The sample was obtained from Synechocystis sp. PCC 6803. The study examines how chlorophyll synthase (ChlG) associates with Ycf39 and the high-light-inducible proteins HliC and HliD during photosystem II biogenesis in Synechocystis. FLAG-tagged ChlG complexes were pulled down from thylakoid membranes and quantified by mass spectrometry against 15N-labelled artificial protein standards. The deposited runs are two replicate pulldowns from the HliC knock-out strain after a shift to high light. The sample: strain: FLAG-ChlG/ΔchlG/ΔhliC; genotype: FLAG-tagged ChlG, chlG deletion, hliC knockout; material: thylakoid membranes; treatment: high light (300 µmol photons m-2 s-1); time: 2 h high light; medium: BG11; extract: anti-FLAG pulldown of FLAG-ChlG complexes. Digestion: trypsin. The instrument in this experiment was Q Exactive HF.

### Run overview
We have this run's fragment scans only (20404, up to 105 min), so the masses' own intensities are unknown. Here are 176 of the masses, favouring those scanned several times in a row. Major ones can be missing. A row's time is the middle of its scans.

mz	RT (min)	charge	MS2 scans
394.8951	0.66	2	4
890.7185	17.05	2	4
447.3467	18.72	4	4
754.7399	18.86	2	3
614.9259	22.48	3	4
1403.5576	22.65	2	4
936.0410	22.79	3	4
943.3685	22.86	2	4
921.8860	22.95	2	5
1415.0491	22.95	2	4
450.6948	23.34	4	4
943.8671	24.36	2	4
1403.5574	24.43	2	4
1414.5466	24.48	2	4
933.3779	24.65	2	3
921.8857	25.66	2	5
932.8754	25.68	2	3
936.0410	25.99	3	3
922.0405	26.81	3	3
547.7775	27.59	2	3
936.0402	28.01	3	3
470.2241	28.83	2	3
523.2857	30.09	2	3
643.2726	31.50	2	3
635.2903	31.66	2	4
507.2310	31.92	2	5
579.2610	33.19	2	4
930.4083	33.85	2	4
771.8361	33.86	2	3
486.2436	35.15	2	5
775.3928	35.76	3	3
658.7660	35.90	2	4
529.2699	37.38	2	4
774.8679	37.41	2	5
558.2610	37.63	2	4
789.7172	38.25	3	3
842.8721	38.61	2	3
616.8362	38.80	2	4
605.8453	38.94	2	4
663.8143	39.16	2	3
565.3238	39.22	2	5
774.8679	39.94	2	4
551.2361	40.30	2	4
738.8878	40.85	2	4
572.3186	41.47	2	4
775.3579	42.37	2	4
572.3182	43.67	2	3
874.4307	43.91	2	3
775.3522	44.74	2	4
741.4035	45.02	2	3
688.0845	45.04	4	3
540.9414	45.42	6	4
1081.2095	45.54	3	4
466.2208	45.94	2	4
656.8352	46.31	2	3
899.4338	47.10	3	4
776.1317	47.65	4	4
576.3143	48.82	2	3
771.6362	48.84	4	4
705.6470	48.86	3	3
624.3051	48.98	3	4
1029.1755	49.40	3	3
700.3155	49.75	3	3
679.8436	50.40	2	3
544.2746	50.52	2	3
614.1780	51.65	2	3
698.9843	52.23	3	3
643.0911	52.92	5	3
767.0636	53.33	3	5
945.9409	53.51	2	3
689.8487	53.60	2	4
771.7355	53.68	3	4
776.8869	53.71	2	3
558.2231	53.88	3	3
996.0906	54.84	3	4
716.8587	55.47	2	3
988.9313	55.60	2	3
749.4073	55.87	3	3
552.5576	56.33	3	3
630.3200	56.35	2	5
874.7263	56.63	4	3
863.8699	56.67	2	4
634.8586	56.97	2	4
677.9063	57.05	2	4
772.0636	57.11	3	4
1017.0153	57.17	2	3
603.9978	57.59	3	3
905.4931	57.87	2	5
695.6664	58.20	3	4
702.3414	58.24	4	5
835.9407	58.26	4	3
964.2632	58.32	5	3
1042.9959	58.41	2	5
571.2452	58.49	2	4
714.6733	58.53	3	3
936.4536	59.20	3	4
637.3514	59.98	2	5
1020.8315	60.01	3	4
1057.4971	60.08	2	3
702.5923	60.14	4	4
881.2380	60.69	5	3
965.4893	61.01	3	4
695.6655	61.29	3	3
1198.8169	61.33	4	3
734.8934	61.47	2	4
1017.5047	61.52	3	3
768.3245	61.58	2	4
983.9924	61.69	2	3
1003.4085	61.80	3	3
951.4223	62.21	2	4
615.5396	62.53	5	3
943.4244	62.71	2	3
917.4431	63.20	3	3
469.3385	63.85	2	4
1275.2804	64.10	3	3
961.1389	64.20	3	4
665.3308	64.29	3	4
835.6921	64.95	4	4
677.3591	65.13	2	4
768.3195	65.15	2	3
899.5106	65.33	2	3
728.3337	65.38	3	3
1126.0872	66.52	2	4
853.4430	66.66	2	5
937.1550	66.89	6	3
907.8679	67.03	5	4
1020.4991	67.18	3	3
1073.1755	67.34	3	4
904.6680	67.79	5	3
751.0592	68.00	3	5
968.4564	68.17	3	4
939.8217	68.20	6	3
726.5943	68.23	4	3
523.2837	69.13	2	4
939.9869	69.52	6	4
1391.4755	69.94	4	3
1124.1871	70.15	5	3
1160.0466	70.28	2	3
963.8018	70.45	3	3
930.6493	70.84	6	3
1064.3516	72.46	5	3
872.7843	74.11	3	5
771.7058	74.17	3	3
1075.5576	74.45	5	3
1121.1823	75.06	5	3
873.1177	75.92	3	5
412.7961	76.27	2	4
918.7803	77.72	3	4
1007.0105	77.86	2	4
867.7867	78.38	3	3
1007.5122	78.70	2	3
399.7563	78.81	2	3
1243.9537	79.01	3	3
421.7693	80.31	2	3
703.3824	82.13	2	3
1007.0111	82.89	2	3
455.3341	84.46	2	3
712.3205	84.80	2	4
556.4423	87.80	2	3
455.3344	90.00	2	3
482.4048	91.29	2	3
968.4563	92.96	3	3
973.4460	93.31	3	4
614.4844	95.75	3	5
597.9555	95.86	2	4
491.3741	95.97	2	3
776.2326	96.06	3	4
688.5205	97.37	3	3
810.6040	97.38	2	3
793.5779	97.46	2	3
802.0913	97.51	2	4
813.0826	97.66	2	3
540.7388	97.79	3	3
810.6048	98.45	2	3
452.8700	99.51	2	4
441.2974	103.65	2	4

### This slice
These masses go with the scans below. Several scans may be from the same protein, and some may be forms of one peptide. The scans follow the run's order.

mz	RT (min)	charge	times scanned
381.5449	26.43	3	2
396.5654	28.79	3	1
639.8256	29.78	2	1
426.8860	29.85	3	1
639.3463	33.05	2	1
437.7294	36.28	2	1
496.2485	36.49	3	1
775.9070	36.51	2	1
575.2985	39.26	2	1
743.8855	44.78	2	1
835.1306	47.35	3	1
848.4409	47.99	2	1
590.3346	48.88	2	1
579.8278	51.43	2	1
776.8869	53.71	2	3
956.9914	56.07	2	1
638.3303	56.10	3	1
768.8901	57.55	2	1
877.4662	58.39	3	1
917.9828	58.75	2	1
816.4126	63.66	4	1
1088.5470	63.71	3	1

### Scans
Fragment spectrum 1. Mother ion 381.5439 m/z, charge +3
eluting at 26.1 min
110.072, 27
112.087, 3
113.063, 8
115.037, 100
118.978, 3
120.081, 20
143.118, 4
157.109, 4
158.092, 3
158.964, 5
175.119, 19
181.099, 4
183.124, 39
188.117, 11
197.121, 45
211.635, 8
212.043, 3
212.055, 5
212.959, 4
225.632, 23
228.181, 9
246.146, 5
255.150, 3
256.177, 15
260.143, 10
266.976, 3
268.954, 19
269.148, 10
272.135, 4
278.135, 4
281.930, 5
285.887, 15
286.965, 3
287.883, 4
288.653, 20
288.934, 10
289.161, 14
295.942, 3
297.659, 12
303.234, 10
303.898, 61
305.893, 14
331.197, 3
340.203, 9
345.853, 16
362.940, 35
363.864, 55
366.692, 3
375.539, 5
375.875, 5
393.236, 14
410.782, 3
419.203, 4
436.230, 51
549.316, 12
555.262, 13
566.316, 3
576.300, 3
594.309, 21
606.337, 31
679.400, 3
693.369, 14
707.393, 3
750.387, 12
Top candidate: RVHGSGLFNR
Est. probability: 0.99
From: Polyribonucleotide nucleotidyltransferase (pnp, P72659)
Assignments: 436.230: y3, 197.121: b3(2+), 606.337: y5, 110.072: imm. H, 225.632: b4(2+), 594.309: b6, 120.081: b2-NH3(2+), 288.653: b6-H2O(2+), 175.119: y1, 256.177: b2, 693.369: y6, 289.161: y2, 393.236: b3, 297.659: b6(2+), 549.316: y4, 750.387: y7, 188.117: b3-H2O(2+), 260.143: b5-H2O(2+), 269.148: b5(2+), 228.181: a2, 375.875: precursor-H2O(3+) 13C, 375.539: precursor-H2O(3+), 272.135: y2-NH3, 419.203: y3-NH3, 157.109: y1-H2O, 158.092: y1-NH3, 112.087: imm. R-NH3, 566.316: a6, 366.692: y7-H2O(2+), 679.400: a7, 707.393: b7, 576.300: b6-H2O

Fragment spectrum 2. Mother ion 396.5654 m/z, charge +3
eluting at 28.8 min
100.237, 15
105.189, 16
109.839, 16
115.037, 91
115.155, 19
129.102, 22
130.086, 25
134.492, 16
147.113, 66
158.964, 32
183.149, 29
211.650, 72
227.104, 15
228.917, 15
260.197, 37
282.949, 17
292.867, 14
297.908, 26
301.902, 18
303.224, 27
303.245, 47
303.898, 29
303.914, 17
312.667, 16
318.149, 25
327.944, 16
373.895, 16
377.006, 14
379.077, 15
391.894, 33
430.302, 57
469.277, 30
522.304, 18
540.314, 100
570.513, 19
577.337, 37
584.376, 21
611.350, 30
Top candidate: KPVSGAAM[+15.9949]GLIK
Est. probability: 0.99
From: Polyribonucleotide nucleotidyltransferase (pnp, P72659)
Assignments: 540.314: b6, 147.113: y1, 430.302: y4, 577.337: y5, 260.197: y2, 469.277: b5, 611.350: b7, 130.086: y1-NH3, 318.149: internal M[+15.9949]GL, 129.102: y1-H2O, 584.376: y6-CH4SO, 522.304: b6-H2O

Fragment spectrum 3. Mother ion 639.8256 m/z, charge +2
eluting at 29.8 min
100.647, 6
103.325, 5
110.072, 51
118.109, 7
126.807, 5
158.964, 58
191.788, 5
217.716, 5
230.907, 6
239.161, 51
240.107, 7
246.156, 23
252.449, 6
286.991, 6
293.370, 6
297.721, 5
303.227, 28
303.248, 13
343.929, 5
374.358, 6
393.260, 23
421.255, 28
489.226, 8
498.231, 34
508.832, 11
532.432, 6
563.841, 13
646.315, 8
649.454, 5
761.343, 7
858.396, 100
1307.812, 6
Top candidate: LGIHPDEAAEAR
Est. probability: 0.90
From: Polyribonucleotide nucleotidyltransferase (pnp, P72659)
Assignments: 858.396: y8, 110.072: imm. H, 498.231: y9(2+), 421.255: b4, 393.260: a4, 246.156: y2, 646.315: y6, 489.226: y9-H2O(2+), 761.343: y7

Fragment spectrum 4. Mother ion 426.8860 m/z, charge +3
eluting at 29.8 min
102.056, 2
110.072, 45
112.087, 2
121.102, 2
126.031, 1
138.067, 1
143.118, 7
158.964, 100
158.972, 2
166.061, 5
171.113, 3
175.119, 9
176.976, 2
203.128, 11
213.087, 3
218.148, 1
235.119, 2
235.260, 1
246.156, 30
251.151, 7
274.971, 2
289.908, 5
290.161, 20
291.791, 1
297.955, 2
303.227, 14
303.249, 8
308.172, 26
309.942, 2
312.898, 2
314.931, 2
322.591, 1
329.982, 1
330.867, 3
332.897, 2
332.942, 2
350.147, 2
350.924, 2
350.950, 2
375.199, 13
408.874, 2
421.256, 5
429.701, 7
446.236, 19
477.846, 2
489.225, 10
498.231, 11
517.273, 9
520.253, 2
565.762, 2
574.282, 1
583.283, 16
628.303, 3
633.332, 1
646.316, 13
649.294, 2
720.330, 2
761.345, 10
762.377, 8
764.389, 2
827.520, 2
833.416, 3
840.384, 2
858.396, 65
Same neutral mass as scan 3, at another charge and at about the same time. Recurring here: that scan's b4, y2, y6, y7, y8 and y9(2+).
Top candidate: LGIHPDEAAEAR
Est. probability: 0.99
From: Polyribonucleotide nucleotidyltransferase (pnp, P72659)
Assignments: 858.396: y8, 110.072: imm. H, 246.156: y2, 308.172: internal GIH, 446.236: y4, 583.283: y11(2+), 375.199: y3, 646.316: y6, 498.231: y9(2+), 761.345: y7, 489.225: y9-H2O(2+), 175.119: y1, 517.273: y5, 762.377: b7, 143.118: a2, 429.701: y8(2+), 251.151: internal IH, 421.256: b4, 171.113: b2, 833.416: b8, 213.087: internal PD, 628.303: y6-H2O, 350.147: internal HPD, 102.056: imm. E, 235.119: internal HP, 112.087: imm. R-NH3, 840.384: y8-H2O, 574.282: y11-H2O(2+), 633.332: b6

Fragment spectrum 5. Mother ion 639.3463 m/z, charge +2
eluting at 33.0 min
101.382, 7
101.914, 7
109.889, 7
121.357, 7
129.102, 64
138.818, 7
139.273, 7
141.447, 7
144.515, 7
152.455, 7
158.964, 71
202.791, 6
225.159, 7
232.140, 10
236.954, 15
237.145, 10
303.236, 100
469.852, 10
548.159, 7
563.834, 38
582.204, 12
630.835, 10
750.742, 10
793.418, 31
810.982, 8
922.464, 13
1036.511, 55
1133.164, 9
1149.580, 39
Top candidate: KLNEGEVYLGR
Est. probability: 0.99
From: Polyribonucleotide nucleotidyltransferase (pnp, P72659)
Assignments: 1036.511: y9, 1149.580: y10, 793.418: y7, 922.464: y8, 232.140: y2, 630.835: precursor-NH3(2+), 225.159: b2-NH3

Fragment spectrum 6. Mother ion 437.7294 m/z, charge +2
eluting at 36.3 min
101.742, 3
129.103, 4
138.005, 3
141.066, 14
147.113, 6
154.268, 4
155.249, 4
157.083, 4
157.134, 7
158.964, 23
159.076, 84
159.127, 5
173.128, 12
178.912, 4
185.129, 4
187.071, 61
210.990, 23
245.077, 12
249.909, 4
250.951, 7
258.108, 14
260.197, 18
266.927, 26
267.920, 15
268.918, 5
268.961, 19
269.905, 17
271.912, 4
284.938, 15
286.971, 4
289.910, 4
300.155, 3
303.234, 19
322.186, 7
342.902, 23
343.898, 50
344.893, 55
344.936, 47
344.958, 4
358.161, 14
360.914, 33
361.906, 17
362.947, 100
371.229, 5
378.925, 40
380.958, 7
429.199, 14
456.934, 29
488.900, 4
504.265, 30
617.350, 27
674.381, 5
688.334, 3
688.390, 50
Top candidate: DAALDEIK
Est. probability: 0.98
From: Polyribonucleotide nucleotidyltransferase (pnp, P72659)
Assignments: 159.076: a2, 187.071: b2, 688.390: y6, 504.265: y4, 617.350: y5, 260.197: y2, 429.199: internal ALDE, 258.108: b3, 358.161: internal LDE, 147.113: y1, 371.229: y3-H2O, 129.103: y1-H2O, 300.155: internal ALD

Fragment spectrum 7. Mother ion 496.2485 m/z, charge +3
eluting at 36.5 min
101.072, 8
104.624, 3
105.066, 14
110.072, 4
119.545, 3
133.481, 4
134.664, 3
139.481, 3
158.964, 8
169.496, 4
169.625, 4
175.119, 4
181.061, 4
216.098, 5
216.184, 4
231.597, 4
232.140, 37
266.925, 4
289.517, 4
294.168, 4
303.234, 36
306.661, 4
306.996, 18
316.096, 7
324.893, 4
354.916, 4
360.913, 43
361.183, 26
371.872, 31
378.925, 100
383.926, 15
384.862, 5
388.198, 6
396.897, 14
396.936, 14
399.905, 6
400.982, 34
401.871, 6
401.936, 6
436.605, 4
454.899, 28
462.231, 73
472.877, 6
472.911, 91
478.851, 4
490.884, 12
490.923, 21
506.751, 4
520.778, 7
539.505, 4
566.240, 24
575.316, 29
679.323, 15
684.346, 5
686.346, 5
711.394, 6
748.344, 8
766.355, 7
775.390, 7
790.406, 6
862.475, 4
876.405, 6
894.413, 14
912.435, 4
Top candidate: EGM[+15.9949]IHISQLTEGR
Est. probability: 0.99
From: Polyribonucleotide nucleotidyltransferase (pnp, P72659)
Assignments: 462.231: y4, 232.140: y2, 575.316: y5, 361.183: y3, 566.240: b5-H2O, 679.323: b6-H2O, 894.413: b8-H2O, 101.072: imm. Q, 520.778: y9(2+), 766.355: b7-H2O, 316.096: b3-H2O, 790.406: y7, 686.346: y6-NH3, 175.119: y1, 110.072: imm. H, 912.435: b8

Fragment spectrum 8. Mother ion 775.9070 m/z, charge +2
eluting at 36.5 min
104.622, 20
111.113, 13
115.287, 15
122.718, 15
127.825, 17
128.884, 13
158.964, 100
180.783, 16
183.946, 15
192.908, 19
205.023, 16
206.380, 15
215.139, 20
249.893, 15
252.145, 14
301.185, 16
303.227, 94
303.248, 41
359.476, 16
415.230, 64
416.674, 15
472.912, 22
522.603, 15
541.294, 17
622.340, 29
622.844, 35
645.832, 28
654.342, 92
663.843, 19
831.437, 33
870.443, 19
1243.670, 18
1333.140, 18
Top candidate: IEPEHIGM[+15.9949]VIGPGGK selected as M+1
Est. probability: 0.60
From: Polyribonucleotide nucleotidyltransferase (pnp, P72659), if the peptide is right
Assignments: 654.342: y13(2+), 415.230: y5, 622.844: y13-CH4SO(2+) 13C, 831.437: y9, 622.340: y13-CH4SO(2+), 645.832: y13-NH3(2+), 215.139: a2, 541.294: y11(2+)

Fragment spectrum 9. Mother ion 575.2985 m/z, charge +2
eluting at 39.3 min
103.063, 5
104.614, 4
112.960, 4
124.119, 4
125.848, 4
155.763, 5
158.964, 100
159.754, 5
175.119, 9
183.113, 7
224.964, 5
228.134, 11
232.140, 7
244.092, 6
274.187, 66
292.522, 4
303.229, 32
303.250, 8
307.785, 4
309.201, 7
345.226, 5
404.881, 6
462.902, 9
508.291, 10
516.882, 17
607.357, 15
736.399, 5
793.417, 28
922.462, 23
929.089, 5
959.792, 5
Against scan 5, the neutral mass is about 128.10 Da lighter. The peaks in common include that scan's y2, y7 and y8.
Top candidate: LNEGEVYLGR
Est. probability: 0.99
From: Polyribonucleotide nucleotidyltransferase (pnp, P72659)
Assignments: 793.417: y7, 922.462: y8, 607.357: y5, 228.134: b2, 508.291: y4, 175.119: y1, 232.140: y2, 736.399: y6, 345.226: y3

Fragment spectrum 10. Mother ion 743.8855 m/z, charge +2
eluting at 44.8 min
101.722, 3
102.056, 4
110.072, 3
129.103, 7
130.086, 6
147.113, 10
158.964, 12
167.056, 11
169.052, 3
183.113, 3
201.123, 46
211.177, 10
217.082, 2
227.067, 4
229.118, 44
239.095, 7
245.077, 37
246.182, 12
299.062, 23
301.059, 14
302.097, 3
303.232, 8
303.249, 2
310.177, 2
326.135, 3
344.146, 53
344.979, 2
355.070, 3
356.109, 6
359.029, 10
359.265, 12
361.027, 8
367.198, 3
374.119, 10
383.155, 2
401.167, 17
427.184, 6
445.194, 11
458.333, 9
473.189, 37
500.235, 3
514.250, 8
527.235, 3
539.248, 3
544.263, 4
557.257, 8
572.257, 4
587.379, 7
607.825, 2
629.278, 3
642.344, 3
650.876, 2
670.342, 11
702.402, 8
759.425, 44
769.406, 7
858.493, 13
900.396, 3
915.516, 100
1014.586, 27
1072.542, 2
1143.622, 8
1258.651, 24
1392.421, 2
Top candidate: VEDEVGVGDEVIVK
Est. probability: 0.99
From: Polyribonucleotide nucleotidyltransferase (pnp, P72659)
Assignments: 915.516: y9, 344.146: b3, 201.123: a2, 229.118: b2, 759.425: y7, 245.077: internal ED, 473.189: b4, 1014.586: y10, 1258.651: y12, 401.167: internal DEVG, 858.493: y8, 246.182: y2, 359.265: y3, 445.194: a4, 374.119: internal EDE, 147.113: y1, 458.333: y4, 702.402: y6, 1143.622: y11, 129.103: y1-H2O, 587.379: y5, 130.086: y1-NH3, 356.109: internal EDE-H2O, 102.056: imm. E, 227.067: internal ED-H2O, 572.257: b5, 544.263: a5, 629.278: b6, 302.097: internal GDE, 900.396: b9, 326.135: b3-H2O, 217.082: internal ED-CO

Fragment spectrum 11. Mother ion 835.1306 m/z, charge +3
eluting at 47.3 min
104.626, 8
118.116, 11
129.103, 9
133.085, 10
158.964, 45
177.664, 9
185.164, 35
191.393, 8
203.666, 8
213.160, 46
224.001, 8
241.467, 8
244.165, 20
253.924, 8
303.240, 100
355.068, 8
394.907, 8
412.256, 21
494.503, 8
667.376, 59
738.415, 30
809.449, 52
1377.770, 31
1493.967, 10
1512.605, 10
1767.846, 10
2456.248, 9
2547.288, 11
Top candidate: IVAADIESAAGKPVTASIAAPSAPAPK
Est. probability: 0.90
From: Dihydrolipoamide acetyltransferase component of pyruvate dehydrogenase complex (odhB, P74510)
Assignments: 667.376: y7, 809.449: y9, 213.160: b2, 185.164: a2, 1377.770: y15, 738.415: y8, 412.256: y4, 244.165: y2, 129.103: y1-H2O

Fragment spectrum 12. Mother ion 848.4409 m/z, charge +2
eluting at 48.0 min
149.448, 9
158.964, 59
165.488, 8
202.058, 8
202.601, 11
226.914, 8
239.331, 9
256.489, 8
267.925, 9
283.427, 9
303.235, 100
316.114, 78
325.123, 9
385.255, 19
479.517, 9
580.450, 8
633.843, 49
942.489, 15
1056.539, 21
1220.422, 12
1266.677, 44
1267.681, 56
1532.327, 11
Top candidate: AEDLPLNQNDTVPLR selected as M+1
Est. probability: 0.90
From: Slr1624 protein (slr1624, P74339)
Assignments: 316.114: b3, 1267.681: y11 13C, 633.843: y11(2+), 1266.677: y11, 1056.539: y9, 385.255: y3, 942.489: y8

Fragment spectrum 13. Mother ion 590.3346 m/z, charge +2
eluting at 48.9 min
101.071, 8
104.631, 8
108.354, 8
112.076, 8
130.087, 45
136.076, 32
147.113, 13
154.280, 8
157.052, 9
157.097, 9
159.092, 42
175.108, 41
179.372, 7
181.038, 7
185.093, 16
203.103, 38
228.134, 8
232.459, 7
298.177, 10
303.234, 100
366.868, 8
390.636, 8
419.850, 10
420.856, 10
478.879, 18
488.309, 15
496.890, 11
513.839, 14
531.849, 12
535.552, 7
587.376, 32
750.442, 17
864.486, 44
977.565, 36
Top candidate: TTLNYVELVK
Est. probability: 0.99
From: Slr0287 protein (slr0287, P74411)
Assignments: 130.087: y1-NH3, 864.486: y7, 175.108: a2, 203.103: b2, 977.565: y8, 587.376: y5, 136.076: imm. Y, 750.442: y6, 185.093: b2-H2O, 488.309: y4, 147.113: y1, 298.177: b3-H2O, 228.134: internal LN

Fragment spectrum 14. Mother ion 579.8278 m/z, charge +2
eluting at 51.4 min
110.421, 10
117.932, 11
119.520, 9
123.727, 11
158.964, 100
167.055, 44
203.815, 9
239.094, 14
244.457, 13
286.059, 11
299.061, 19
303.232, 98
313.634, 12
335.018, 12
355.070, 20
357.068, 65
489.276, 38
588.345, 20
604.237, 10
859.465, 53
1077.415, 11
Top candidate: LSVGDVVSGGLR
Est. probability: 0.90
From: Sll1571 protein (sll1571, P73216)
Assignments: 859.465: y9, 489.276: y5, 588.345: y6

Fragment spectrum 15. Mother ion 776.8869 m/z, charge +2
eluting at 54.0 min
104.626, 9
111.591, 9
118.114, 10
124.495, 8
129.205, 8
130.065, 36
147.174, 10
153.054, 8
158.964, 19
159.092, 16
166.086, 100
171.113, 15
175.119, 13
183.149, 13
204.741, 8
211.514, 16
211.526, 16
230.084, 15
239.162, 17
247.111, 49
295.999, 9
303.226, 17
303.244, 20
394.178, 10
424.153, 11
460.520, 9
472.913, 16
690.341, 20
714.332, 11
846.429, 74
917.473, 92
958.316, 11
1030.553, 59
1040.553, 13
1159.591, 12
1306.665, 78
Top candidate: VM[+15.9949]FELAGVSEEVAR
Est. probability: 0.99
From: Large ribosomal subunit protein uL16 (rplP, P73313)
Assignments: 917.473: y9, 1306.665: y12, 846.429: y8, 1030.553: y10, 247.111: b2, 690.341: y6, 171.113: internal VA, 175.119: y1, 1159.591: y11, 424.153: internal M[+15.9949]FE, 394.178: b3

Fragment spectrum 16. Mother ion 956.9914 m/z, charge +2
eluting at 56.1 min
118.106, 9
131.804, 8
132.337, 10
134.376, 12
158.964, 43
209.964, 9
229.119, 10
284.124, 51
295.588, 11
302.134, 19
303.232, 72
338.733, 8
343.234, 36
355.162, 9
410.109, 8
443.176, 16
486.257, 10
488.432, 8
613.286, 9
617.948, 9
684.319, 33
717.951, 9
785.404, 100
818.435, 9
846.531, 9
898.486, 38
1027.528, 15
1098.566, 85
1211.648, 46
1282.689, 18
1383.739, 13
Top candidate: ATEVETAIAELPETDPVK
Est. probability: 0.99
From: Polyribonucleotide nucleotidyltransferase (pnp, P72659)
Assignments: 785.404: y7, 1098.566: y10, 284.124: b3-H2O, 1211.648: y11, 898.486: y8, 343.234: y3, 684.319: b7-H2O, 302.134: b3, 1282.689: y12, 443.176: internal PETD, 1027.528: y9, 1383.739: y13, 229.119: internal EV, 613.286: b6-H2O

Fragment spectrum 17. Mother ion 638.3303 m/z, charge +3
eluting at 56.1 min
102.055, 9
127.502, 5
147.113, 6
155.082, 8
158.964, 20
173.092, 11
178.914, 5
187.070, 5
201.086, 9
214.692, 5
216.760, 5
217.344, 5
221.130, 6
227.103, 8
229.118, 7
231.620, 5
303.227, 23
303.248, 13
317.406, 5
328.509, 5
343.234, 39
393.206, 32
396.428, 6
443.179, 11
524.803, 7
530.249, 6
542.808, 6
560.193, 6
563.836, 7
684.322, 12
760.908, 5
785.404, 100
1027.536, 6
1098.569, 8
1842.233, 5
The same neutral mass as scan 16, at another charge and at about the same time. Shared peaks include scan 16's y3, y7, y9 and y10.
Top candidate: ATEVETAIAELPETDPVK
Est. probability: 0.90
From: Polyribonucleotide nucleotidyltransferase (pnp, P72659)
Assignments: 785.404: y7, 343.234: y3, 393.206: y7(2+), 684.322: b7-H2O, 173.092: b2, 443.179: internal PETD, 201.086: internal AE, 102.055: imm. E, 1098.569: y10, 155.082: b2-H2O, 227.103: internal PE, 229.118: internal EV, 147.113: y1, 530.249: b5, 1027.536: y9

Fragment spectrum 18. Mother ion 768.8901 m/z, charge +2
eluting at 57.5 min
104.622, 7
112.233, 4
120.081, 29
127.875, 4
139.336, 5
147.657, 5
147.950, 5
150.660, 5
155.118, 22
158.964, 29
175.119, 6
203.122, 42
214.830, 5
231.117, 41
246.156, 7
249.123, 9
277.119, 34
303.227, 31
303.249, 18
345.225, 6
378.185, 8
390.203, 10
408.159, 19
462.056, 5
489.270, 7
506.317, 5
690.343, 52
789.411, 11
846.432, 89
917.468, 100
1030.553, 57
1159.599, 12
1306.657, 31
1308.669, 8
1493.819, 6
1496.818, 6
Against scan 15, this peptide measures about 15.99 Da lighter. The peaks in common include scan 15's y1, y6, y8, y9, y10, y11 and y12. Shifted by that mass: scan 15's b2 to 231.117, b3 to 378.185.
Top candidate: VMFELAGVSEEVAR
Est. probability: 0.99
From: Large ribosomal subunit protein uL16 (rplP, P73313)
Assignments: 917.468: y9, 846.432: y8, 1030.553: y10, 690.343: y6, 203.122: a2, 231.117: b2, 277.119: internal FE, 1306.657: y12, 120.081: imm. F, 408.159: internal MFE, 1159.599: y11, 789.411: y7, 390.203: internal FEL, 249.123: internal FE-CO, 378.185: b3, 246.156: y2, 175.119: y1, 345.225: y3

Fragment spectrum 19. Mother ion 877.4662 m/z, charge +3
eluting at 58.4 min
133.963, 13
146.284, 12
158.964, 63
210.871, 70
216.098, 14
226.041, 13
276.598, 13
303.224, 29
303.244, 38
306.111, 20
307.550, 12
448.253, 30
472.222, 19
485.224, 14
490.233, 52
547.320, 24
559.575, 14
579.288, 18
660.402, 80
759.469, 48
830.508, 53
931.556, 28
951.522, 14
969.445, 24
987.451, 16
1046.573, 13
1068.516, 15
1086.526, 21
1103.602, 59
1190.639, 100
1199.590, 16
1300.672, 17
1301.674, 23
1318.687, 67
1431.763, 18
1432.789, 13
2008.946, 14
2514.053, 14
Top candidate: M[+15.9949]GTLAPQAGGSVLIQSGDTAVLVTATR
Est. probability: 0.99
From: Polyribonucleotide nucleotidyltransferase (pnp, P72659)
Assignments: 1190.639: y12, 660.402: y6, 1318.687: y13, 1103.602: y11, 830.508: y8, 490.233: b5, 759.469: y7, 448.253: y4, 931.556: y9, 547.320: y5, 969.445: b11-H2O, 1301.674: y13-NH3, 1086.526: b12, 306.111: b3, 472.222: b5-H2O, 1431.763: y14, 1300.672: y13-H2O, 987.451: b11, 1199.590: b13, 1068.516: b12-H2O, 216.098: internal QS, 1046.573: y10

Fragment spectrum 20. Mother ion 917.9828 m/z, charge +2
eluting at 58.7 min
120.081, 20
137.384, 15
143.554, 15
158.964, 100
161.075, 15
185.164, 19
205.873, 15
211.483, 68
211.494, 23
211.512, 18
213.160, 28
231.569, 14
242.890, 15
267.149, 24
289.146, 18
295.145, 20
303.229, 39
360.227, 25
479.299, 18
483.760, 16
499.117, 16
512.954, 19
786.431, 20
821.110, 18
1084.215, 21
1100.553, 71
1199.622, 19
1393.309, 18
Top candidate: LVFFEVGEQPETVAAAK
Est. probability: 0.90
From: Sll1571 protein (sll1571, P73216)
Assignments: 1100.553: y11, 213.160: b2, 360.227: b3, 786.431: y8, 120.081: imm. F, 185.164: a2, 1199.622: y12

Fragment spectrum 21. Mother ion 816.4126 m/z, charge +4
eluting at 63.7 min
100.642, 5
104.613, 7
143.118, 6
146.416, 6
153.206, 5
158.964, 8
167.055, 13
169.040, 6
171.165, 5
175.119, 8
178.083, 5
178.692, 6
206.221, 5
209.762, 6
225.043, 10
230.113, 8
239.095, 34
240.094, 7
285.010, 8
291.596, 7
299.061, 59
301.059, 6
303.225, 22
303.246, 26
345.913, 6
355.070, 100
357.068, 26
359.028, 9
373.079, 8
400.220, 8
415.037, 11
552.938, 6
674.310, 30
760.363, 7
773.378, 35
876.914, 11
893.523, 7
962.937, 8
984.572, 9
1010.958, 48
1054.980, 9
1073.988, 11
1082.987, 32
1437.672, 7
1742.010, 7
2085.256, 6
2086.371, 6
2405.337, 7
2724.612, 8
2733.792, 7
Top candidate: GLTQVLSLATLGSPGDAQDLADDLHPEDEKR selected as M+1
Est. probability: 0.60
From: Polyribonucleotide nucleotidyltransferase (pnp, P72659), if the peptide is right
Assignments: 1010.958: y18(2+), 773.378: y6, 1082.987: y20(2+), 674.310: y18(3+), 1073.988: y20-H2O(2+), 984.572: b10, 175.119: y1, 400.220: b4, 143.118: a2

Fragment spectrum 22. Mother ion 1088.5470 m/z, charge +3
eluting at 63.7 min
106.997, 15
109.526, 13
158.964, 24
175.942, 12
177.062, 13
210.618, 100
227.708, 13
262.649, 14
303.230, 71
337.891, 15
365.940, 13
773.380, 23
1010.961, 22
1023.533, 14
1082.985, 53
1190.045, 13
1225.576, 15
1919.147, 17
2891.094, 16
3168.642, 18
Top candidate: GLTQVLSLATLGSPGDAQDLADDLHPEDEKR selected as M+2
Est. probability: 0.60
From: Polyribonucleotide nucleotidyltransferase (pnp, P72659), if the peptide is right
Assignments: 1082.985: y20(2+), 773.380: y6, 1010.961: y18(2+), 1225.576: y23(2+), 1023.533: y8, 1190.045: y22(2+)

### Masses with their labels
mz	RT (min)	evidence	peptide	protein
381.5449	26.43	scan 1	RVHGSGLFNR	pnp
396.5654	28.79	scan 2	KPVSGAAM[+15.9949]GLIK	pnp
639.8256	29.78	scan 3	LGIHPDEAAEAR	pnp
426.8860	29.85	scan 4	LGIHPDEAAEAR	pnp
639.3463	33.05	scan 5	KLNEGEVYLGR	pnp
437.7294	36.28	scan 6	DAALDEIK	pnp
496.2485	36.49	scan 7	EGM[+15.9949]IHISQLTEGR	pnp
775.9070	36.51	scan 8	IEPEHIGM[+15.9949]VIGPGGK selected as M+1 (uncertain)	pnp, if the peptide is right
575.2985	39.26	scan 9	LNEGEVYLGR	pnp
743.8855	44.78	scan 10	VEDEVGVGDEVIVK	pnp
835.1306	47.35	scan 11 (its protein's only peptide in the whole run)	IVAADIESAAGKPVTASIAAPSAPAPK	odhB (rests on one peptide)
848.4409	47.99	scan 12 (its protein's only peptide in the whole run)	AEDLPLNQNDTVPLR selected as M+1	Slr1624 protein (P74339) (rests on one peptide)
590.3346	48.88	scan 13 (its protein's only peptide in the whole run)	TTLNYVELVK	Slr0287 protein (P74411) (rests on one peptide)
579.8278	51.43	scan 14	LSVGDVVSGGLR	Sll1571 protein (P73216)
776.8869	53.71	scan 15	VM[+15.9949]FELAGVSEEVAR	rplP
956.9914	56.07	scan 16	ATEVETAIAELPETDPVK	pnp
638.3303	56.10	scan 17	ATEVETAIAELPETDPVK	pnp
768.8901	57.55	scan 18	VMFELAGVSEEVAR	rplP
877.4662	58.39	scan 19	M[+15.9949]GTLAPQAGGSVLIQSGDTAVLVTATR	pnp
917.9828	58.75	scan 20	LVFFEVGEQPETVAAAK	Sll1571 protein (P73216)
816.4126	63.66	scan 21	GLTQVLSLATLGSPGDAQDLADDLHPEDEKR selected as M+1 (uncertain)	pnp, if the peptide is right
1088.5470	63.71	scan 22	GLTQVLSLATLGSPGDAQDLADDLHPEDEKR selected as M+2 (uncertain)	pnp, if the peptide is right

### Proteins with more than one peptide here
- Scans 1, 2, 3, 4, 5, 6, 7, 9, 10, 16, 17 and 19: 10 peptides of Polyribonucleotide nucleotidyltransferase (pnp, P72659). These scans cover residues 19-45, 267-292, 346-355, 470-481, 629-639, 657-669, 673-686 and 701-712 of its 718 residues. Scans 8, 21 and 22 may belong here too.
- Scans 14 and 20: 2 peptides of Sll1571 protein (sll1571, P73216). These scans cover residues 13-24 and 102-118 of its 313 residues.